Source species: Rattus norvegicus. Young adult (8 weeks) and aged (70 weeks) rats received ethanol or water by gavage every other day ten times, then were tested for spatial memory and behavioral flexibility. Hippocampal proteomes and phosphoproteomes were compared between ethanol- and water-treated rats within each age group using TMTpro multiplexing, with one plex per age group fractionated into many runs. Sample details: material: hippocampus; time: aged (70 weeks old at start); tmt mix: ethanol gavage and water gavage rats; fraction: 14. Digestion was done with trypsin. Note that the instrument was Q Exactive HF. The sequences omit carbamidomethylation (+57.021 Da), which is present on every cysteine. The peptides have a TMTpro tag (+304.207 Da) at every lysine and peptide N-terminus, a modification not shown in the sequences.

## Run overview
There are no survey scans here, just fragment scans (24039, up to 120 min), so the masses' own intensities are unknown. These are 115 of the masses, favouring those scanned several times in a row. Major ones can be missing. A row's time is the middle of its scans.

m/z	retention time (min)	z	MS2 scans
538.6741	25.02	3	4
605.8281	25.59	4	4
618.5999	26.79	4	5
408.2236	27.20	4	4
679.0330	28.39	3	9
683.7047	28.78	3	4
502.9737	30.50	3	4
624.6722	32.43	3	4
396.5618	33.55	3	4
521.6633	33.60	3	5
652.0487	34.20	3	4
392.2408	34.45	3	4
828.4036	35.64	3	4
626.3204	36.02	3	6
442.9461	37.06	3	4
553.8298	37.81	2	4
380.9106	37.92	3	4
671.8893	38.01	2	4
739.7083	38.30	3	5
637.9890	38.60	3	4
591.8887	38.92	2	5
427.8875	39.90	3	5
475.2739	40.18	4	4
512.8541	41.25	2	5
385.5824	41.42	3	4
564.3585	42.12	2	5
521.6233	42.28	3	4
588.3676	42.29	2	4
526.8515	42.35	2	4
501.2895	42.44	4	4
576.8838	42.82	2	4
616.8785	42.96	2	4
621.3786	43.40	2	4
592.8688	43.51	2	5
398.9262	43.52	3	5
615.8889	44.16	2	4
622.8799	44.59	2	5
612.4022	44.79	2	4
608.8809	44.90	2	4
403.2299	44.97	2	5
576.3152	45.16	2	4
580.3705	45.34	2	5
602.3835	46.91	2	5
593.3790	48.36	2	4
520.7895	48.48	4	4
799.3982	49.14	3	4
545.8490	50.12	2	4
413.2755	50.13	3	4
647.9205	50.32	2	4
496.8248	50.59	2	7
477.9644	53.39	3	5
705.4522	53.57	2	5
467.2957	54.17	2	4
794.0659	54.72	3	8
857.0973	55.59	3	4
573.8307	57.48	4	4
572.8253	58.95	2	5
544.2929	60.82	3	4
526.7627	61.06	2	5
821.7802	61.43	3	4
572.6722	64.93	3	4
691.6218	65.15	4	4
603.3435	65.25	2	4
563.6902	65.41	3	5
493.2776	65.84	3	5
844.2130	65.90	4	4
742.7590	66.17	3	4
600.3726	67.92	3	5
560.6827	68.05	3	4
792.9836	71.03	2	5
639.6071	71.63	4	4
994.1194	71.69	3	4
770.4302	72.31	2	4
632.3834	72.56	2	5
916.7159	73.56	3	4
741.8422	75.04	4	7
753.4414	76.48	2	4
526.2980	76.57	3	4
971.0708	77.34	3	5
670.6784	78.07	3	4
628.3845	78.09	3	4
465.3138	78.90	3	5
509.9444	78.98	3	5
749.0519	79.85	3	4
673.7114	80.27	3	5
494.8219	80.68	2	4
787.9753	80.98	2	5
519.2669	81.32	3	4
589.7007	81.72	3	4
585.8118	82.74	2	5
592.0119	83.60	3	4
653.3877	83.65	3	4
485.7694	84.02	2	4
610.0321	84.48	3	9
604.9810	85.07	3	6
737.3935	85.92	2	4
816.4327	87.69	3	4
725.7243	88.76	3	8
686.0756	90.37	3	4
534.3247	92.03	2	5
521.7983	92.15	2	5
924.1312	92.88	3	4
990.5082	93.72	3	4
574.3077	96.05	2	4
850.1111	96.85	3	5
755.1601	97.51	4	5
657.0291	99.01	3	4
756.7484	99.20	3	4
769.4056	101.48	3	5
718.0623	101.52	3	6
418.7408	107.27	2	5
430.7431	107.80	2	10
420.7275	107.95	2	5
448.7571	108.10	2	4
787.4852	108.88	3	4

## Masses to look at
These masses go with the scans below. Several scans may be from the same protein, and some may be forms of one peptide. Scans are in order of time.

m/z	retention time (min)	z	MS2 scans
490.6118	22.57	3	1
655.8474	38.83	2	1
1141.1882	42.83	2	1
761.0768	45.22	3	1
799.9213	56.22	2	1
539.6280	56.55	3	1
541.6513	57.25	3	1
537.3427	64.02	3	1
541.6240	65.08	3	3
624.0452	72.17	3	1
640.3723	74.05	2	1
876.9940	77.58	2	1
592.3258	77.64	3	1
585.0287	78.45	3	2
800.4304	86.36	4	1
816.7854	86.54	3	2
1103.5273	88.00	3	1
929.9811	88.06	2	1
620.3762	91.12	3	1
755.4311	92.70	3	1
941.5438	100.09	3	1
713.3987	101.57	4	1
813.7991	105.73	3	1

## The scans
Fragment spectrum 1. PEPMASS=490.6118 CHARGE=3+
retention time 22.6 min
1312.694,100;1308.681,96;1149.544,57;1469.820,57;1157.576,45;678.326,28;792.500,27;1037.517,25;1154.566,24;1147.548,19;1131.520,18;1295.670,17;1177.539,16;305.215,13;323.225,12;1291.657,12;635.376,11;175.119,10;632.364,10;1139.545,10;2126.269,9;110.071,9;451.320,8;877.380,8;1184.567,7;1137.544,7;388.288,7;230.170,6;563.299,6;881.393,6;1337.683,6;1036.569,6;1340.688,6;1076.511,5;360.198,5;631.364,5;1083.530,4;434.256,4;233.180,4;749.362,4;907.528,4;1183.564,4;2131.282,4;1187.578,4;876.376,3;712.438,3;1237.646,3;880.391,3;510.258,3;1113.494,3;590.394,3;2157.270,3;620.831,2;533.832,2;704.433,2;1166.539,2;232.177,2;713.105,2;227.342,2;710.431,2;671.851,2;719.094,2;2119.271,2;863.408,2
Annotated peaks:
mz,ion
1469.82,precursor
678.33,b3
792.50,y4
305.22,cleaved tag
451.32,y1
563.30,b2
1036.57,y6
434.26,b1
749.36,b4
907.53,y5
510.26,b6^2
590.39,y2-NH3
704.43,y3-NH3
863.41,b5
Call: EEDANRK (0.90)
Protein: Cell adhesion molecule 2 (Cadm2, Q1WIM2)

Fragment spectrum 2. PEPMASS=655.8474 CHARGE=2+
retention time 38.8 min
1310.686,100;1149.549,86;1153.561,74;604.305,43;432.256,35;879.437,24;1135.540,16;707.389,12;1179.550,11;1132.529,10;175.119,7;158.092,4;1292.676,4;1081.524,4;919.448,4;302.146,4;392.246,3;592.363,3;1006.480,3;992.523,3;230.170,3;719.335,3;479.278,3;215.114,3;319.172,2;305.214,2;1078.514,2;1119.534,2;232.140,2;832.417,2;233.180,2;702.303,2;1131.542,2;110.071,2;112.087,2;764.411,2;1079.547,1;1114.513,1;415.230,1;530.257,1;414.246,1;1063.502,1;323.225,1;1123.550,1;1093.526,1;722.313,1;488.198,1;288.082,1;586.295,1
Annotated peaks:
mz,ion
1310.69,precursor
604.31,y6
432.26,y4
879.44,b6
707.39,b4
175.12,y1
158.09,y1-NH3
919.45,y9
302.15,y3-NH3
392.25,b1
592.36,b3
992.52,b7
719.34,y7
479.28,b2
215.11,y2-NH3
319.17,y3
305.21,cleaved tag
232.14,y2
832.42,y8
702.30,y7-NH3
112.09,imm. R-NH3
764.41,b5
1079.55,b8
415.23,y4-NH3
530.26,y5-NH3
414.25,y4-H2O
288.08,internal DGD
586.30,y6-H2O
Call: SSLDGDLSGR (0.99)
Protein: Creatine kinase B-type (Ckb, P07335)

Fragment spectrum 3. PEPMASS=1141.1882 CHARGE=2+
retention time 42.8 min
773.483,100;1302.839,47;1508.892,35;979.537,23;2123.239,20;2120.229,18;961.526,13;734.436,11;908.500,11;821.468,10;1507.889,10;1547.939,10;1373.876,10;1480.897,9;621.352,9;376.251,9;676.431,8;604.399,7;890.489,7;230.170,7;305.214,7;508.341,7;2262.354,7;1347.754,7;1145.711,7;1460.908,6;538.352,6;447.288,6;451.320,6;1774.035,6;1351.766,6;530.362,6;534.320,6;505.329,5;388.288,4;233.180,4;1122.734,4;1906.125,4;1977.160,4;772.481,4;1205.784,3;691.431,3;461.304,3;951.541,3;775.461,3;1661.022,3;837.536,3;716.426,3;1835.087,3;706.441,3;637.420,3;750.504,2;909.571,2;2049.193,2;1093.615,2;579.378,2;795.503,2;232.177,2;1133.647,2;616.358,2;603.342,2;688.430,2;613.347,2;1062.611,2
Annotated peaks:
mz,ion
773.48,y5
1302.84,y7
1508.89,b10
979.54,b8
961.53,b8-H2O
734.44,b5
908.50,b7
821.47,b6
1547.94,y10
1373.88,y8
1480.90,a10
621.35,b4
376.25,b1
676.43,y4
890.49,b7-H2O
305.21,cleaved tag
508.34,y2
1460.91,y9
447.29,b2
451.32,y1
1774.04,b13
530.36,internal PK
534.32,b3
1906.13,y14
1205.78,y6
951.54,a8
1661.02,y11
716.43,b5-H2O
1835.09,y13
706.44,a5
579.38,y3
795.50,internal PKPPA
603.34,b4-H2O
688.43,internal SAPK
Call: AASSISSAPKPPAGK (0.99)
Protein: Microtubule-associated protein (Map4, A0A8I6ART8)

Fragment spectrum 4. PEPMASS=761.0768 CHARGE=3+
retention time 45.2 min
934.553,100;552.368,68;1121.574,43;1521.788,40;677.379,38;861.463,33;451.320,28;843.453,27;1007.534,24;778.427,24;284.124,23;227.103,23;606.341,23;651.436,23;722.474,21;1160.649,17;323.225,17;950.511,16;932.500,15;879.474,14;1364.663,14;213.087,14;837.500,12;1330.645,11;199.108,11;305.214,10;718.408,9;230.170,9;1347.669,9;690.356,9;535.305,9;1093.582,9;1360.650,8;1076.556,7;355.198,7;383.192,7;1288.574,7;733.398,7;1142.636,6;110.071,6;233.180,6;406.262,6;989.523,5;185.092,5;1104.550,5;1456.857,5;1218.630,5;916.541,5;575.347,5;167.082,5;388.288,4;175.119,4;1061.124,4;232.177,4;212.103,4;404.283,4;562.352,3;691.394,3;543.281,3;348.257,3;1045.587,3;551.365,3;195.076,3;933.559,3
Annotated peaks:
mz,ion
934.55,y6
552.37,y2
1121.57,b9
677.38,b4
861.46,b6-H2O
451.32,y1
1007.53,b8
778.43,b5
284.12,internal PN[Deamidated]A
227.10,internal PE
606.34,b3
651.44,y3
722.47,y4
1160.65,y8
950.51,b7
932.50,b7-H2O
879.47,b6
213.09,internal PN[Deamidated]
837.50,y5
1330.65,b11-NH3
199.11,internal PE-CO
305.21,cleaved tag
1347.67,b11
535.31,b2
1093.58,a9
383.19,internal PN[Deamidated]AV
1142.64,y8-H2O
406.26,b1
989.52,b8-H2O
185.09,internal PN[Deamidated]-CO
1104.55,b9-NH3
1218.63,b10
916.54,y6-H2O
212.10,internal NP
1045.59,y7-H2O
Call: TEAATTAGNPEPN[Deamidated]AVTK (0.99)
Protein: Microtubule-associated protein (Map4, A0A8I6ART8)

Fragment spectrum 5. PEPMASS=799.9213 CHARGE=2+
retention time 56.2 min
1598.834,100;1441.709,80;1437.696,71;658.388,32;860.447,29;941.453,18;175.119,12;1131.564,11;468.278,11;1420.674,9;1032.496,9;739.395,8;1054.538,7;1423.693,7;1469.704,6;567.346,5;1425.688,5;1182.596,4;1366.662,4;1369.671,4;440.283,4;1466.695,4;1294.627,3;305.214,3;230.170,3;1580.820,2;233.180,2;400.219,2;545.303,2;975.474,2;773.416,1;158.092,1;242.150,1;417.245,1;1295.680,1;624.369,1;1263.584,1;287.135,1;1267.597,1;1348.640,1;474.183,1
Annotated peaks:
mz,ion
1598.83,precursor
658.39,y5
860.45,y7
941.45,b6
175.12,y1
1131.56,y10
468.28,b1
1032.50,y9
739.40,b4
1054.54,b7
567.35,b2
1182.60,b8
440.28,a1
305.21,cleaved tag
400.22,y3-NH3
545.30,y4
975.47,y8
773.42,y6
158.09,y1-NH3
417.25,y3
1295.68,b9
624.37,b3
287.14,y2-NH3
Call: YVGDSDLQLER (0.99)
Protein: Tubulin beta-3 chain (Tubb3, Q4QRB4)

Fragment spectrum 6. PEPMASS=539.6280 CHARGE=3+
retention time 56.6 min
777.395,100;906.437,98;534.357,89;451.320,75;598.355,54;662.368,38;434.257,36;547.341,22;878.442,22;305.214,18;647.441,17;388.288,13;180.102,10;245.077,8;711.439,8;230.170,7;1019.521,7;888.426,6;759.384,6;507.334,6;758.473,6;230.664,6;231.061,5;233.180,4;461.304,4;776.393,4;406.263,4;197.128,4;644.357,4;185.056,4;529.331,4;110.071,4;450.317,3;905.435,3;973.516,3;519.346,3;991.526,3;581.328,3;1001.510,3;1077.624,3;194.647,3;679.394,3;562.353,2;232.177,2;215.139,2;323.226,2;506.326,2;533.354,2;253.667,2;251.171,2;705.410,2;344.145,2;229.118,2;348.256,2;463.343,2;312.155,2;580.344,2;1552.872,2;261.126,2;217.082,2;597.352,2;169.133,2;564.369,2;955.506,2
Annotated peaks:
mz,ion
777.40,b4
906.44,b5
534.36,y2-CH4SO
451.32,y1
598.36,y2
662.37,b3
434.26,b1
547.34,b2
878.44,a5
305.21,cleaved tag
647.44,y3-CH4SO
245.08,internal DE
711.44,y3
1019.52,b6
888.43,b5-H2O
759.38,b4-H2O
231.06,internal DD
406.26,a1
644.36,b3-H2O
529.33,b2-H2O
519.35,a2
991.53,a6
581.33,y2-NH3
1001.51,b6-H2O
344.15,internal LDD
229.12,internal LD
580.34,y2-H2O
261.13,internal LM[Oxidation]
217.08,internal DE-CO
955.51,y5
Call: ELDDELM[Oxidation]K (0.99)
Protein: Ketimine reductase mu-crystallin (Crym, Q9QYU4)

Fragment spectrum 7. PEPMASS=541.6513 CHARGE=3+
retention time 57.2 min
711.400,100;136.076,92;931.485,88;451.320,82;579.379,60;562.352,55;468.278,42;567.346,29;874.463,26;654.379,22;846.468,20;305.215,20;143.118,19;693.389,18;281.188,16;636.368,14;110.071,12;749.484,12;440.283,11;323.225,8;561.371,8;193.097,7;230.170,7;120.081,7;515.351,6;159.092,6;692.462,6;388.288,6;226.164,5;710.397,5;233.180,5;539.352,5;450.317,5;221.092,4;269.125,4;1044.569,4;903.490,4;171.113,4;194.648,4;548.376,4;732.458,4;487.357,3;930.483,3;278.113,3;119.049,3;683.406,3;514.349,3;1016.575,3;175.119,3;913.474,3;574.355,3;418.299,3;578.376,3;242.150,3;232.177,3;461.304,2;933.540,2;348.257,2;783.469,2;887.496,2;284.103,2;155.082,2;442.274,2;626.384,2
Annotated peaks:
mz,ion
711.40,b4
136.08,imm. Y
931.49,b6
451.32,y1
579.38,y2
562.35,y2-NH3
468.28,b1
567.35,b2
874.46,b5
654.38,b3
846.47,a5
305.22,cleaved tag
143.12,internal GL-CO
693.39,b4-H2O
636.37,b3-H2O
749.48,y4
440.28,a1
561.37,y2-H2O
193.10,internal GY-CO
692.46,y3
226.16,y1^2
539.35,a2
221.09,internal GY
1044.57,b7
903.49,a6
171.11,internal GL
732.46,y4-NH3
278.11,internal GYG
683.41,a4
1016.58,a7
913.47,b6-H2O
242.15,internal LQ
626.38,a3
Call: YVSGYGLQK (0.99)
Protein: Phosphatidylinositol glycan anchor biosynthesis, class T (Pigt, A0A8I6GIH3)

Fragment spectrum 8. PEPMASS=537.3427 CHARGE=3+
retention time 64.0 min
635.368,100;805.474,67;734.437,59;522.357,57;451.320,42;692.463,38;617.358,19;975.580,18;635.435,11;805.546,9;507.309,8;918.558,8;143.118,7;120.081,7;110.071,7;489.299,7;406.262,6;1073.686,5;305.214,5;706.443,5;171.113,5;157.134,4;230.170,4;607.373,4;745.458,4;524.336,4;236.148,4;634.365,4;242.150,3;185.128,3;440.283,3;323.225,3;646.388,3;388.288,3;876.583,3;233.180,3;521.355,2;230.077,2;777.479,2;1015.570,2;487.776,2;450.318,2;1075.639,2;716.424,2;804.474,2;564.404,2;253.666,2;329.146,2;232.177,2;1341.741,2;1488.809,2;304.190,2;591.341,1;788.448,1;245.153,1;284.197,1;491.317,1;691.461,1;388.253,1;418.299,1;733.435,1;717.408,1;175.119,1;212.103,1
Annotated peaks:
mz,ion
635.37,b3
805.47,b5
734.44,b4
522.36,y2
451.32,y1
692.46,y4
617.36,b3-H2O
975.58,b7
635.44,y3
805.55,y5
507.31,b2
918.56,b6
143.12,internal VA-CO
489.30,b2-H2O
406.26,b1
305.21,cleaved tag
706.44,a4
171.11,internal VA
157.13,internal AL-CO
607.37,a3
242.15,internal ALG
185.13,internal AL
876.58,y6
777.48,a5
716.42,b4-H2O
788.45,b5-NH3
284.20,internal VAL
717.41,b4-NH3
Call: TTQVALGLAK (0.99)
Protein: Transforming growth factor, beta receptor associated protein 1 (Tgfbrap1, A0A0G2JV19)

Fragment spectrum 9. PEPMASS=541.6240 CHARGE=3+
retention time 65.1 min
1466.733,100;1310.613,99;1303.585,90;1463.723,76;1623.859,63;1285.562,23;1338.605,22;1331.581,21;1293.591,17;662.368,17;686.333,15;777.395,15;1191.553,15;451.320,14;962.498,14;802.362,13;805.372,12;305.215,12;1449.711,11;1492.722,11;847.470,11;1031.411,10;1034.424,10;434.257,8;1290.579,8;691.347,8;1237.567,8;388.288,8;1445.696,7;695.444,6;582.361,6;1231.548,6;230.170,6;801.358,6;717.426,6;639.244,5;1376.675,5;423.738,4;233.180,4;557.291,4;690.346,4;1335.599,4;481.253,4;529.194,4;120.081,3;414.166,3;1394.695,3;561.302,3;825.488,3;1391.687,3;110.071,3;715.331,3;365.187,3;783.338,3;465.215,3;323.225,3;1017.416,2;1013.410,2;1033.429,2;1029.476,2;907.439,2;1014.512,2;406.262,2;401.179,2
Annotated peaks:
mz,ion
662.37,b3
777.40,b4
451.32,y1
305.22,cleaved tag
434.26,b1
695.44,y3
582.36,y2
423.74,y4^2
481.25,y5^2
406.26,a1
Call: ELDDELMK and a sodium ion in place of a proton (+21.982 Da), position not fixed by the fragments (0.40)
Protein: Ketimine reductase mu-crystallin (Crym, Q9QYU4), if the peptide is right

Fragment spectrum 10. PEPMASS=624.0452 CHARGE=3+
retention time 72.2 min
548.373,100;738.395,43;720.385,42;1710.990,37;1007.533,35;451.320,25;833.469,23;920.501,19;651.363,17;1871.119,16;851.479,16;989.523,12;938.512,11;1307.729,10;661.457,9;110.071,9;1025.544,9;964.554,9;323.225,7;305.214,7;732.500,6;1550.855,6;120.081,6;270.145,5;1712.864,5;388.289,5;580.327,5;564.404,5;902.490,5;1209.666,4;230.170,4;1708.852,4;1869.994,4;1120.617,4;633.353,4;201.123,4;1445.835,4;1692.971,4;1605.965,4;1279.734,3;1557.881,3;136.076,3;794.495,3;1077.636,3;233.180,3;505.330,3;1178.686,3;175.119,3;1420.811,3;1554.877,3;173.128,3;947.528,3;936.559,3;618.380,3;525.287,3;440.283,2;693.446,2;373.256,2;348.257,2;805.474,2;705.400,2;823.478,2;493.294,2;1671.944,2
Annotated peaks:
mz,ion
548.37,y2
738.40,b5
720.39,b5-H2O
1007.53,b8-H2O
451.32,y1
833.47,b6-H2O
920.50,b7-H2O
651.36,b4
851.48,b6
938.51,b7
661.46,y3
1025.54,b8
305.21,cleaved tag
732.50,y4
580.33,b3
1209.67,b10
1120.62,b9-H2O
633.35,b4-H2O
201.12,internal SL
173.13,internal SL-CO
493.29,b2
Call: TSSASLSSLALPK (0.99)
Protein: Treacher Collins Franceschetti syndrome 1, homolog (Predicted), isoform CRA_a (Tcof1_predicted, A6IXE0)

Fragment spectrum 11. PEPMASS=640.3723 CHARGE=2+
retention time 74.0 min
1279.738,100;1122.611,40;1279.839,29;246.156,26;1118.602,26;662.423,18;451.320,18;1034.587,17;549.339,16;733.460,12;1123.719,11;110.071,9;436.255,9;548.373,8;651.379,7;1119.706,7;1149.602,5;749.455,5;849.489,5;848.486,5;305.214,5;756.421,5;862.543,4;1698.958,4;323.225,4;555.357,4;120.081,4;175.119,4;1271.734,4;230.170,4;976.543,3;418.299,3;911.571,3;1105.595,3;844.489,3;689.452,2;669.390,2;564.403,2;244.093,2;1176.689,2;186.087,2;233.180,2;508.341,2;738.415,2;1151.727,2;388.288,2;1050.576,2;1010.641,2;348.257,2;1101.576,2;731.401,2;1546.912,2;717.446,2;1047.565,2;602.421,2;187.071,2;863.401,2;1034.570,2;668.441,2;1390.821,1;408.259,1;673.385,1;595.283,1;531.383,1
Annotated peaks:
mz,ion
1279.74,precursor
246.16,y2
1034.59,b7
549.34,b2
436.26,b1
749.46,b4
305.21,cleaved tag
862.54,b5
175.12,y1
844.49,y8
731.40,y7
408.26,a1
Call: MISILGDAR (0.95)
Protein: Leucine-rich repeat-containing protein 49 (Lrrc49, F7FG58)

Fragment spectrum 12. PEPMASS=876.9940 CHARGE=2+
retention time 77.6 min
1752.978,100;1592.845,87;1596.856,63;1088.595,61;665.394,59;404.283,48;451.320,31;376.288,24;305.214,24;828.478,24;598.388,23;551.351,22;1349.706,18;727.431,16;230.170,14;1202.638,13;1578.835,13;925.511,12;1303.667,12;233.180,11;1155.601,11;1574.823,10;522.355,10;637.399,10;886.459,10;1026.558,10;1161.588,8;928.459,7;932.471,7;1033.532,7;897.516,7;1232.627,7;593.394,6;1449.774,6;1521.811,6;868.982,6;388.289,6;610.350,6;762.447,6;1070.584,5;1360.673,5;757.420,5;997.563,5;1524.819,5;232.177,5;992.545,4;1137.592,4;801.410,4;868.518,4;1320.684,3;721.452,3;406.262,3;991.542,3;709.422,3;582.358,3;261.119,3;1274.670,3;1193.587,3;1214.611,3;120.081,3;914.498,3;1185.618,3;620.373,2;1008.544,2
Annotated peaks:
mz,ion
1752.98,precursor
1088.60,y6
665.39,b3
404.28,b1
451.32,y1
376.29,a1
305.21,cleaved tag
828.48,y4
598.39,y2
551.35,b2
1349.71,y8
727.43,y3
1202.64,y7
925.51,b5
1155.60,b7
637.40,a3
1026.56,b6
897.52,a5
762.45,b4
1070.58,y6-H2O
1137.59,b7-H2O
991.54,y5
709.42,y3-H2O
120.08,imm. F
1185.62,y7-NH3
1008.54,b6-H2O
Call: VFNPYTEFK (0.99)
Protein: EF-hand domain-containing protein D2 (Efhd2, Q4FZY0)

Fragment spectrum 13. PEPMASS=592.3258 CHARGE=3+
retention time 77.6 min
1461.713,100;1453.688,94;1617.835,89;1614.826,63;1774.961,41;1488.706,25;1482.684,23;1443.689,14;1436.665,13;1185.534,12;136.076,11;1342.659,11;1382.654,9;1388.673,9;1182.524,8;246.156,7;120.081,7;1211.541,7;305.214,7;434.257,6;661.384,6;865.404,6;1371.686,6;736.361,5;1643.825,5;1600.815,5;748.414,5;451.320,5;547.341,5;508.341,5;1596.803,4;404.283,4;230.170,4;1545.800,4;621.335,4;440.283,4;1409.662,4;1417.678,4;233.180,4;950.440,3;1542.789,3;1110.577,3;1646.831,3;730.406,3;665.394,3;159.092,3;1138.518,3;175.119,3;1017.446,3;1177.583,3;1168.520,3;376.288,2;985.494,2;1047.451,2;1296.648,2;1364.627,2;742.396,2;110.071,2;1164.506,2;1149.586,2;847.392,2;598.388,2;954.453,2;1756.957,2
Annotated peaks: no assignments
Call: unknown

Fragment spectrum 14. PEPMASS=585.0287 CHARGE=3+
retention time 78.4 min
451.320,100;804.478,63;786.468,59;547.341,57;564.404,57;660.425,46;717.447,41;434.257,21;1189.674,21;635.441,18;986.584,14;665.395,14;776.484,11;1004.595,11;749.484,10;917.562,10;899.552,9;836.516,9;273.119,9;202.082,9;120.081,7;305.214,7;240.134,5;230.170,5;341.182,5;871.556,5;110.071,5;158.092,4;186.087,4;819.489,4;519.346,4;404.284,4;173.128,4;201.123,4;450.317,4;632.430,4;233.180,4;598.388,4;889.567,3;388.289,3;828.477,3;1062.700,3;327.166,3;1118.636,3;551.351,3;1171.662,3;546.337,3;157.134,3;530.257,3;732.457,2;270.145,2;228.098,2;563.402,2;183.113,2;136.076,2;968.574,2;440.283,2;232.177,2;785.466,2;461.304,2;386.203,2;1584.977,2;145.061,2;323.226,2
Annotated peaks:
mz,ion
451.32,y1
804.48,b5
786.47,b5-H2O
547.34,b2
564.40,y2
660.43,b3
717.45,b4
434.26,b1
1189.67,b9
635.44,y3
986.58,b7-H2O
776.48,a5
1004.60,b7
749.48,y4
917.56,b6
899.55,b6-H2O
836.52,y5
273.12,internal SNA
202.08,internal SN
305.21,cleaved tag
158.09,internal NA-CO
186.09,internal NA
819.49,y5-NH3
519.35,a2
173.13,internal SL-CO
201.12,internal SL
632.43,a3
889.57,a6
1118.64,b8
1171.66,b9-H2O
732.46,y4-NH3
183.11,internal SL-H2O
386.20,internal LSNA
145.06,internal GS
Call: EIIGSLSNAIK (0.99)
Protein: F-BAR domain only protein 2 (Fcho2, D3ZYR1)

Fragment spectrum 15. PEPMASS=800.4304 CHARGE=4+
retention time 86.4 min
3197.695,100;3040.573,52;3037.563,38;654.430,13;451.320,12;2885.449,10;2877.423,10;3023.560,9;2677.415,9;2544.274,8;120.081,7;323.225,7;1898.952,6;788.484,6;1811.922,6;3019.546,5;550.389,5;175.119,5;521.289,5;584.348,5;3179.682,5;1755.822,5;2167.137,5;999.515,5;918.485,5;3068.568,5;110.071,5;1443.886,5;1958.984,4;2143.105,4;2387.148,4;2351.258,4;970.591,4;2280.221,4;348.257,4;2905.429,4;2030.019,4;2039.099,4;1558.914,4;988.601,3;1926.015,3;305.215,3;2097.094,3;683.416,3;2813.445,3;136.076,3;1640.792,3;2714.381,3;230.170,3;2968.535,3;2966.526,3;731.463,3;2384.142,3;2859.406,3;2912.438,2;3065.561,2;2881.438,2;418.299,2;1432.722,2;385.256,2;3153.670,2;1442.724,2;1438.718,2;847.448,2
Annotated peaks:
mz,ion
654.43,y6
175.12,y1
521.29,b2
1755.82,b13
918.49,b6
1443.89,y10
2039.10,y15
1558.91,y11
1926.02,y14
305.22,cleaved tag
1640.79,b12
385.26,y3
847.45,b5
Call: SEPTQALELTEDDIKEDGIVPLR plus a sodium ion in place of a proton (+21.982 Da), site not determined (0.40)
Protein: Thioredoxin-like protein 1 (Txnl1, Q920J4), if the peptide is right

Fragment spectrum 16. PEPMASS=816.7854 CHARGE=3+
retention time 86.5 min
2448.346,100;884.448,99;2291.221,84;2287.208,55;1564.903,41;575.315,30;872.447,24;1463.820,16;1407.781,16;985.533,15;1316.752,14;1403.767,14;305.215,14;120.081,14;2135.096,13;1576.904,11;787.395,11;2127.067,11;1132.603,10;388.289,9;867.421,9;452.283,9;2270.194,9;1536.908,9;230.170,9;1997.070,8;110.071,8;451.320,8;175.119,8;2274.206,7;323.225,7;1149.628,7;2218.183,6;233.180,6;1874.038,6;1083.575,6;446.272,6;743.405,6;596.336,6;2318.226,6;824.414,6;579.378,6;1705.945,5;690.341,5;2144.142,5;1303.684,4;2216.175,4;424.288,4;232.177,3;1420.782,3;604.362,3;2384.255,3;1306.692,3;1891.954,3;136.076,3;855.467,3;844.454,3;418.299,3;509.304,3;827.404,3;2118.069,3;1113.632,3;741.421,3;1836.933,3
Annotated peaks:
mz,ion
2448.35,precursor
884.45,y8
1564.90,b8
575.32,y5
872.45,b5
1463.82,y10
985.53,b6
1316.75,y9
305.22,cleaved tag
120.08,imm. F
1576.90,y11
787.40,y7
1132.60,b7
867.42,y8-NH3
452.28,b1
1536.91,a8
1997.07,y15
175.12,y1
1874.04,b11
446.27,y4
743.41,b4
596.34,b3
1705.95,y12
690.34,y6
424.29,a1
844.45,a5
509.30,b2
Call: FGSFEIFKPPDELTGR (0.99)
Protein: Selenoprotein O (Selenoo, B2GVA1)

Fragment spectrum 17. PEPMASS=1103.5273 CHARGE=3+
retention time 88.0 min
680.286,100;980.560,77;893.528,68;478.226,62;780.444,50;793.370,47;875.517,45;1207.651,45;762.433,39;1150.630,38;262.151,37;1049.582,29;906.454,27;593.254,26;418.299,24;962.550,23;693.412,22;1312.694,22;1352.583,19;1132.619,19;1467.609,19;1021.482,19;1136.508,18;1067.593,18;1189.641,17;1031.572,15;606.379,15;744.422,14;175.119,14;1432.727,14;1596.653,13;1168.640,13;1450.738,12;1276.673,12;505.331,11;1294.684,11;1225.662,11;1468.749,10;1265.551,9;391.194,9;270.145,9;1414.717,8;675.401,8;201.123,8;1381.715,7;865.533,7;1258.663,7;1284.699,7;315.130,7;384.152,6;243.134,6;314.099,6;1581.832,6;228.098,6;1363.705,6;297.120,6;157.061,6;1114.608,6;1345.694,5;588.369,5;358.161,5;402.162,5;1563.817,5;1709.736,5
Annotated peaks:
mz,ion
680.29,y6
980.56,b7
893.53,b6
478.23,y4
780.44,b5
793.37,y7
875.52,b6-H2O
1207.65,b10-H2O
762.43,b5-H2O
1150.63,b9-H2O
262.15,y2
1049.58,b8-H2O
906.45,y8
593.25,y5
418.30,b1
962.55,b7-H2O
693.41,b4
1312.69,b11
1352.58,y12
1467.61,y13
1021.48,y9
1136.51,y10
1067.59,b8
606.38,b3
175.12,y1
1596.65,y14
1168.64,b9
505.33,b2
1294.68,b11-H2O
1225.66,b10
1468.75,b13-H2O
1265.55,y11
391.19,y3
675.40,b4-H2O
201.12,internal SL
1381.72,b12-H2O
865.53,a6
1284.70,a11
243.13,internal LE
1581.83,b14-H2O
588.37,b3-H2O
358.16,internal LED
1709.74,y15
Call: LSTSSLSSTGSSSLLEDSEDDLLSDSESR (0.99)
Protein: Inositol-trisphosphate 3-kinase A (Itpka, P17105)

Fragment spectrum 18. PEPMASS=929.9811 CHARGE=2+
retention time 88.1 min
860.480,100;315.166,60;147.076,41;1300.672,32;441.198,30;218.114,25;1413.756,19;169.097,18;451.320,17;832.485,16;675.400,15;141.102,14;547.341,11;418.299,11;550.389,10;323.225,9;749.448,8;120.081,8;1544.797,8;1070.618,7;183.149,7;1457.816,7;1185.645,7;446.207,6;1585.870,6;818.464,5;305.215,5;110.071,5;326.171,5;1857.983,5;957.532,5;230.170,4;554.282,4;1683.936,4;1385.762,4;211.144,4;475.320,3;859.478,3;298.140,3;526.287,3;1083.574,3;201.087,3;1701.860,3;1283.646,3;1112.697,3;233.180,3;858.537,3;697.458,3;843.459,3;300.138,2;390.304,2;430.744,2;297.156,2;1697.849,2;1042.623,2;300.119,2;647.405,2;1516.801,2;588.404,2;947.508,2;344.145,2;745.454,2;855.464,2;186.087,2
Annotated peaks:
mz,ion
860.48,b5
315.17,y3
147.08,y1
1300.67,b9
441.20,internal PIDD
218.11,y2
1413.76,b10
169.10,internal PA
832.49,a5
675.40,b3
141.10,internal PA-CO
547.34,b2
418.30,b1
1544.80,b11
1070.62,b7
183.15,internal PI-CO
1185.65,b8
446.21,y4
305.22,cleaved tag
326.17,internal PID
957.53,b6
554.28,internal PIDDL
1385.76,a10
211.14,internal PI
298.14,y3-NH3
201.09,y2-NH3
1283.65,b9-NH3
843.46,b5-NH3
300.14,internal MPA
390.30,a1
297.16,y3-H2O
1042.62,a7
647.41,a3
1516.80,a11
344.15,internal IDD
186.09,internal QG
Call: LEQGQPIDDLMPAQ (0.99)
Protein: Creatine kinase B-type (Ckb, P07335)

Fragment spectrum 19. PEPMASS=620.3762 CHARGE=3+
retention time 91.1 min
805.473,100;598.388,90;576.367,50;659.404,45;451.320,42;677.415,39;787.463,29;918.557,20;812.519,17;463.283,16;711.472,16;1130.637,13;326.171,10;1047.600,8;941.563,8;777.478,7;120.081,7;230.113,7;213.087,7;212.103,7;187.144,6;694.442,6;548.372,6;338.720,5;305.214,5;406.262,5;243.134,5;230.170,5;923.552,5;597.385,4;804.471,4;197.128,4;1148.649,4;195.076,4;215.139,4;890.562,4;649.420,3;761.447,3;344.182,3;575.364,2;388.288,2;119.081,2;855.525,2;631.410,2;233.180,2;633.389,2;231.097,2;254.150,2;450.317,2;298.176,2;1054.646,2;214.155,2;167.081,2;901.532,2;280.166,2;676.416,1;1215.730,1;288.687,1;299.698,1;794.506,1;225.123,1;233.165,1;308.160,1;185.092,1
Annotated peaks:
mz,ion
805.47,b5
598.39,y2
576.37,b3
659.40,b4-H2O
451.32,y1
677.42,b4
787.46,b5-H2O
918.56,b6
812.52,y4
463.28,b2
711.47,y3
1130.64,b8-H2O
326.17,internal IET-H2O
1047.60,b7
941.56,y5
777.48,a5
120.08,imm. F
230.11,internal TQ
213.09,internal ET-H2O
212.10,internal TQ-H2O
187.14,internal LT-CO
694.44,y3-NH3
548.37,a3
305.21,cleaved tag
406.26,b1
243.13,internal IE
923.55,y5-H2O
197.13,internal LT-H2O
1148.65,b8
215.14,internal LT
890.56,a6
649.42,a4
344.18,internal IET
231.10,internal ET
1054.65,y6
901.53,b6-NH3
299.70,y2^2
794.51,y4-H2O
225.12,internal IE-H2O
Call: TGLTQIETLFK (0.99)
Protein: Creatine kinase B-type (Ckb, P07335)

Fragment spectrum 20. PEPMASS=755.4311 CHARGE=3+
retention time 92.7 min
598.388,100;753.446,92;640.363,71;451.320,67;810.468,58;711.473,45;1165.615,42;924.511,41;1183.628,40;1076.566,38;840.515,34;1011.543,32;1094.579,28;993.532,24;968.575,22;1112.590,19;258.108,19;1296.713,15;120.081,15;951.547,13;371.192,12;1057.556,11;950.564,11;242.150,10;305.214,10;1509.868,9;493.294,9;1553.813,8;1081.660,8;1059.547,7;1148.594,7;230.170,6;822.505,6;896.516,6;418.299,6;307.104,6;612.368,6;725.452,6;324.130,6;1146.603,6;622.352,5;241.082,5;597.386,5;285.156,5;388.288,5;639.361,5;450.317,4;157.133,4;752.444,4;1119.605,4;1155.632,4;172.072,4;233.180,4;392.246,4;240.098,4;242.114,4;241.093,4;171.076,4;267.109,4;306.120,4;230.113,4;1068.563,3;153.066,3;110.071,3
Annotated peaks:
mz,ion
598.39,y2
753.45,b4
640.36,b3
451.32,y1
810.47,b5
711.47,y3
1165.62,b9-H2O
924.51,b6
1183.63,b9
840.52,y4
1011.54,b7
1094.58,b8-H2O
993.53,b7-H2O
968.58,y5
1112.59,b8
258.11,internal QE
1296.71,b10
120.08,imm. F
951.55,y5-NH3
371.19,internal IQE
950.56,y5-H2O
242.15,internal IQ
305.21,cleaved tag
493.29,b2
1553.81,b12
1081.66,y6
822.51,y4-H2O
896.52,a6
612.37,a3
725.45,a4
622.35,b3-H2O
285.16,internal IGN
1155.63,a9
172.07,internal GN
392.25,b1
240.10,internal QE-H2O
230.11,internal QE-CO
Call: STFIGNSTAIQELFK (0.99)
Protein: Tubulin beta-3 chain (Tubb3, Q4QRB4)

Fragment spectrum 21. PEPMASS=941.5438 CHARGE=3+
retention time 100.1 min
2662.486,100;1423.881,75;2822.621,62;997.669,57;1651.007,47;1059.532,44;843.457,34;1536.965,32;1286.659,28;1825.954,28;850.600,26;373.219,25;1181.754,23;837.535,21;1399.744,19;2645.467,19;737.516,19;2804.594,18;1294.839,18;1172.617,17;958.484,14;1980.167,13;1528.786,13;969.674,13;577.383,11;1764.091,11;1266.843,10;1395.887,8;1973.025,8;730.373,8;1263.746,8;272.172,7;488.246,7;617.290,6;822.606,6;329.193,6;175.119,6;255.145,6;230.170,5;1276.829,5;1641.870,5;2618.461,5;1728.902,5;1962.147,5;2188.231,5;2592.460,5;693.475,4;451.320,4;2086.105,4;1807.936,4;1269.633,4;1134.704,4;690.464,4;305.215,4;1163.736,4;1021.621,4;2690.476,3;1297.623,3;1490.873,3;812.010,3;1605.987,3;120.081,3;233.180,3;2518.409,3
Annotated peaks:
mz,ion
1423.88,b7
2822.62,precursor
997.67,b3
1651.01,b9
1059.53,y9
843.46,y7
1536.97,b8
1286.66,y11
1825.95,y16
850.60,b2
373.22,y3
1181.75,b5
1399.74,y12
737.52,b1
1294.84,b6
1172.62,y10
958.48,y8
1980.17,b12
1528.79,y13
969.67,a3
1764.09,b10
1266.84,a6
1395.89,a7
1973.03,y17
730.37,y6
272.17,y2
488.25,y4
617.29,y5
822.61,a2
175.12,y1
255.15,y2-NH3
1276.83,b6-H2O
1641.87,y14
1728.90,y15
1962.15,b12-H2O
2086.11,y18
1807.94,y16-H2O
1269.63,y11-NH3
305.22,cleaved tag
1163.74,b5-H2O
120.08,imm. F
Call: KIFPSLELNITDLLEDTPR (0.99)
Protein: Ubiquitin carboxyl-terminal hydrolase CYLD (Cyld, Q66H62)

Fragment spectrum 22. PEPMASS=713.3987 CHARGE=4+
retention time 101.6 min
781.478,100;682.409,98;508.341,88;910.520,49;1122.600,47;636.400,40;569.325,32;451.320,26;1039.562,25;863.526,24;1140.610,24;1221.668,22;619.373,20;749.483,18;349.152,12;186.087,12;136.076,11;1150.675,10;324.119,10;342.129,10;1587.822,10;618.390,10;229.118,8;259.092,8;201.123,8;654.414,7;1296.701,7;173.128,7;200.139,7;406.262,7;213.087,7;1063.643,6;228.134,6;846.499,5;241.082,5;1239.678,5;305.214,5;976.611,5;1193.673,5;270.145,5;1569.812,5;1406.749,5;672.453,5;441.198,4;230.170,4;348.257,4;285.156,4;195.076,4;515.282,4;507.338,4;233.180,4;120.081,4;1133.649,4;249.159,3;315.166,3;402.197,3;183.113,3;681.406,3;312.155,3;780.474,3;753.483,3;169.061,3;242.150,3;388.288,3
Annotated peaks:
mz,ion
781.48,b4
682.41,b3
508.34,y2
910.52,b5
1122.60,b7-H2O
636.40,y3
569.33,b2
451.32,y1
1039.56,b6
863.53,y5
1140.61,b7
1221.67,b8-H2O
619.37,y3-NH3
749.48,y4
349.15,internal GQY
186.09,internal GQ
136.08,imm. Y
1150.68,y8
1587.82,b11
618.39,y3-H2O
229.12,internal VE
259.09,internal EE
201.12,internal TV
654.41,a3
1296.70,b9
173.13,internal TV-CO
200.14,internal IN-CO
406.26,b1
1063.64,y7
228.13,internal IN
846.50,y5-NH3
241.08,internal EE-H2O
1239.68,b8
305.21,cleaved tag
976.61,y6
1569.81,b11-H2O
1406.75,b10-H2O
285.16,internal VGQ
1133.65,y8-NH3
315.17,internal SIN
402.20,internal SSIN
183.11,internal TV-H2O
753.48,a4
242.15,internal LQ
Call: TYIVEETVGQYLSSINLQGK (0.99)
Protein: Protein odr-4 homolog (Odr4, A0A8I6AVP7)

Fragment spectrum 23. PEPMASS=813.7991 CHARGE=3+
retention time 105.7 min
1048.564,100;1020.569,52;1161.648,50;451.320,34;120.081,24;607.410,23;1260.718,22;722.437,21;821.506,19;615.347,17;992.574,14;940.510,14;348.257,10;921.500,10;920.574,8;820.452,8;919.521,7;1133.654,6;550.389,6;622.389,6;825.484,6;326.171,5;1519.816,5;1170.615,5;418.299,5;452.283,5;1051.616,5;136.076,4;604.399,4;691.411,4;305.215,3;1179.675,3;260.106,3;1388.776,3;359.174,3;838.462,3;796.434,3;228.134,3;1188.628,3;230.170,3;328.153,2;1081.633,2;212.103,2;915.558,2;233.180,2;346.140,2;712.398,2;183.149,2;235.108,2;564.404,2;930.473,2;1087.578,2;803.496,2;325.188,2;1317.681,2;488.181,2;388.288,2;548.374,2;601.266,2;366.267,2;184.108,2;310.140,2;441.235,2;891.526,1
Annotated peaks:
mz,ion
1048.56,b7
1020.57,a7
1161.65,b8
451.32,y1
120.08,imm. F
607.41,y3
1260.72,b9
722.44,y4
821.51,y5
920.57,y6
820.45,b5
919.52,b6
1133.65,a8
550.39,y2
622.39,b3
1519.82,b11
418.30,b1
1051.62,y7
691.41,b4
305.22,cleaved tag
1179.68,y8
260.11,internal QM
1388.78,b10
359.17,internal VQM
228.13,internal VQ
346.14,internal FS[Dehydrated]E
803.50,y5-H2O
891.53,a6
Call: LGFS[Dehydrated]EVELVQMVVDGVK (0.55); alternatively LGFSE[Dehydrated]VELVQMVVDGVK (0.20); alternatively LGFSEVE[Dehydrated]LVQMVVDGVK (0.05)
Same sequence; the site is what is uncertain.
Protein: Creatine kinase B-type (Ckb, P07335), if the peptide is right

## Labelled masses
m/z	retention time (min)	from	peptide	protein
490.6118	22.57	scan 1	EEDANRK	Cadm2
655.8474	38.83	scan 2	SSLDGDLSGR	Ckb
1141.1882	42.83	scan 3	AASSISSAPKPPAGK	Map4
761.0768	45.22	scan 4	TEAATTAGNPEPN[Deamidated]AVTK	Map4
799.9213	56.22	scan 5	YVGDSDLQLER	Tubb3
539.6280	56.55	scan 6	ELDDELM[Oxidation]K	Crym
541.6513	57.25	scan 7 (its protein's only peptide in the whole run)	YVSGYGLQK	Pigt (rests on one peptide)
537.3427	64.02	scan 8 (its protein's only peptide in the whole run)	TTQVALGLAK	Tgfbrap1 (rests on one peptide)
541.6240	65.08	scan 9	ELDDELMK with a sodium ion in place of a proton (+21.982 Da) (unlocalised) (only a guess)	Crym, if the peptide is right
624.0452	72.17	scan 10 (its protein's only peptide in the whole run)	TSSASLSSLALPK	Treacher Collins Franceschetti syndrome 1, homolog (Predicted), isoform CRA_a (A6IXE0) (rests on one peptide)
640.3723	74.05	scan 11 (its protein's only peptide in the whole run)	MISILGDAR	Lrrc49 (rests on one peptide)
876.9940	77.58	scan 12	VFNPYTEFK	Efhd2
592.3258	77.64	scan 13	unassigned	-
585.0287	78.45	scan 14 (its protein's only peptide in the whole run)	EIIGSLSNAIK	Fcho2 (rests on one peptide)
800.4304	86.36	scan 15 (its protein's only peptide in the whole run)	SEPTQALELTEDDIKEDGIVPLR, carrying a sodium ion in place of a proton (+21.982 Da) at an undetermined site (only a guess)	Txnl1, if the peptide is right (rests on one peptide)
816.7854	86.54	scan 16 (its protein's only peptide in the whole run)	FGSFEIFKPPDELTGR	Selenoo (rests on one peptide)
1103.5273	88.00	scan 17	LSTSSLSSTGSSSLLEDSEDDLLSDSESR	Itpka
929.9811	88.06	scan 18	LEQGQPIDDLMPAQ	Ckb
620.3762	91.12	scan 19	TGLTQIETLFK	Ckb
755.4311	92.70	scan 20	STFIGNSTAIQELFK	Tubb3
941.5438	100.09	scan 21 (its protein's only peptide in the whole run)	KIFPSLELNITDLLEDTPR	Cyld (rests on one peptide)
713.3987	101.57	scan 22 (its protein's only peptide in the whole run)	TYIVEETVGQYLSSINLQGK	Odr4 (rests on one peptide)
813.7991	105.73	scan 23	LGFS[Dehydrated]EVELVQMVVDGVK (uncertain)	Ckb, if the peptide is right

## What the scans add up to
- Scans 2, 18 and 19: 3 peptides of Creatine kinase B-type (Ckb, P07335). These scans cover residues 163-172, 255-265 and 367-380 of its 381 residues. Scan 23 may belong here too.
- Scans 3 and 4: 2 peptides of Microtubule-associated protein (Map4, A0A8I6ART8). These scans cover residues 2010-2041 of its 2207 residues.
- Scans 5 and 20: 2 peptides of Tubulin beta-3 chain (Tubb3, Q4QRB4). These scans cover residues 36-46 and 365-379 of its 450 residues.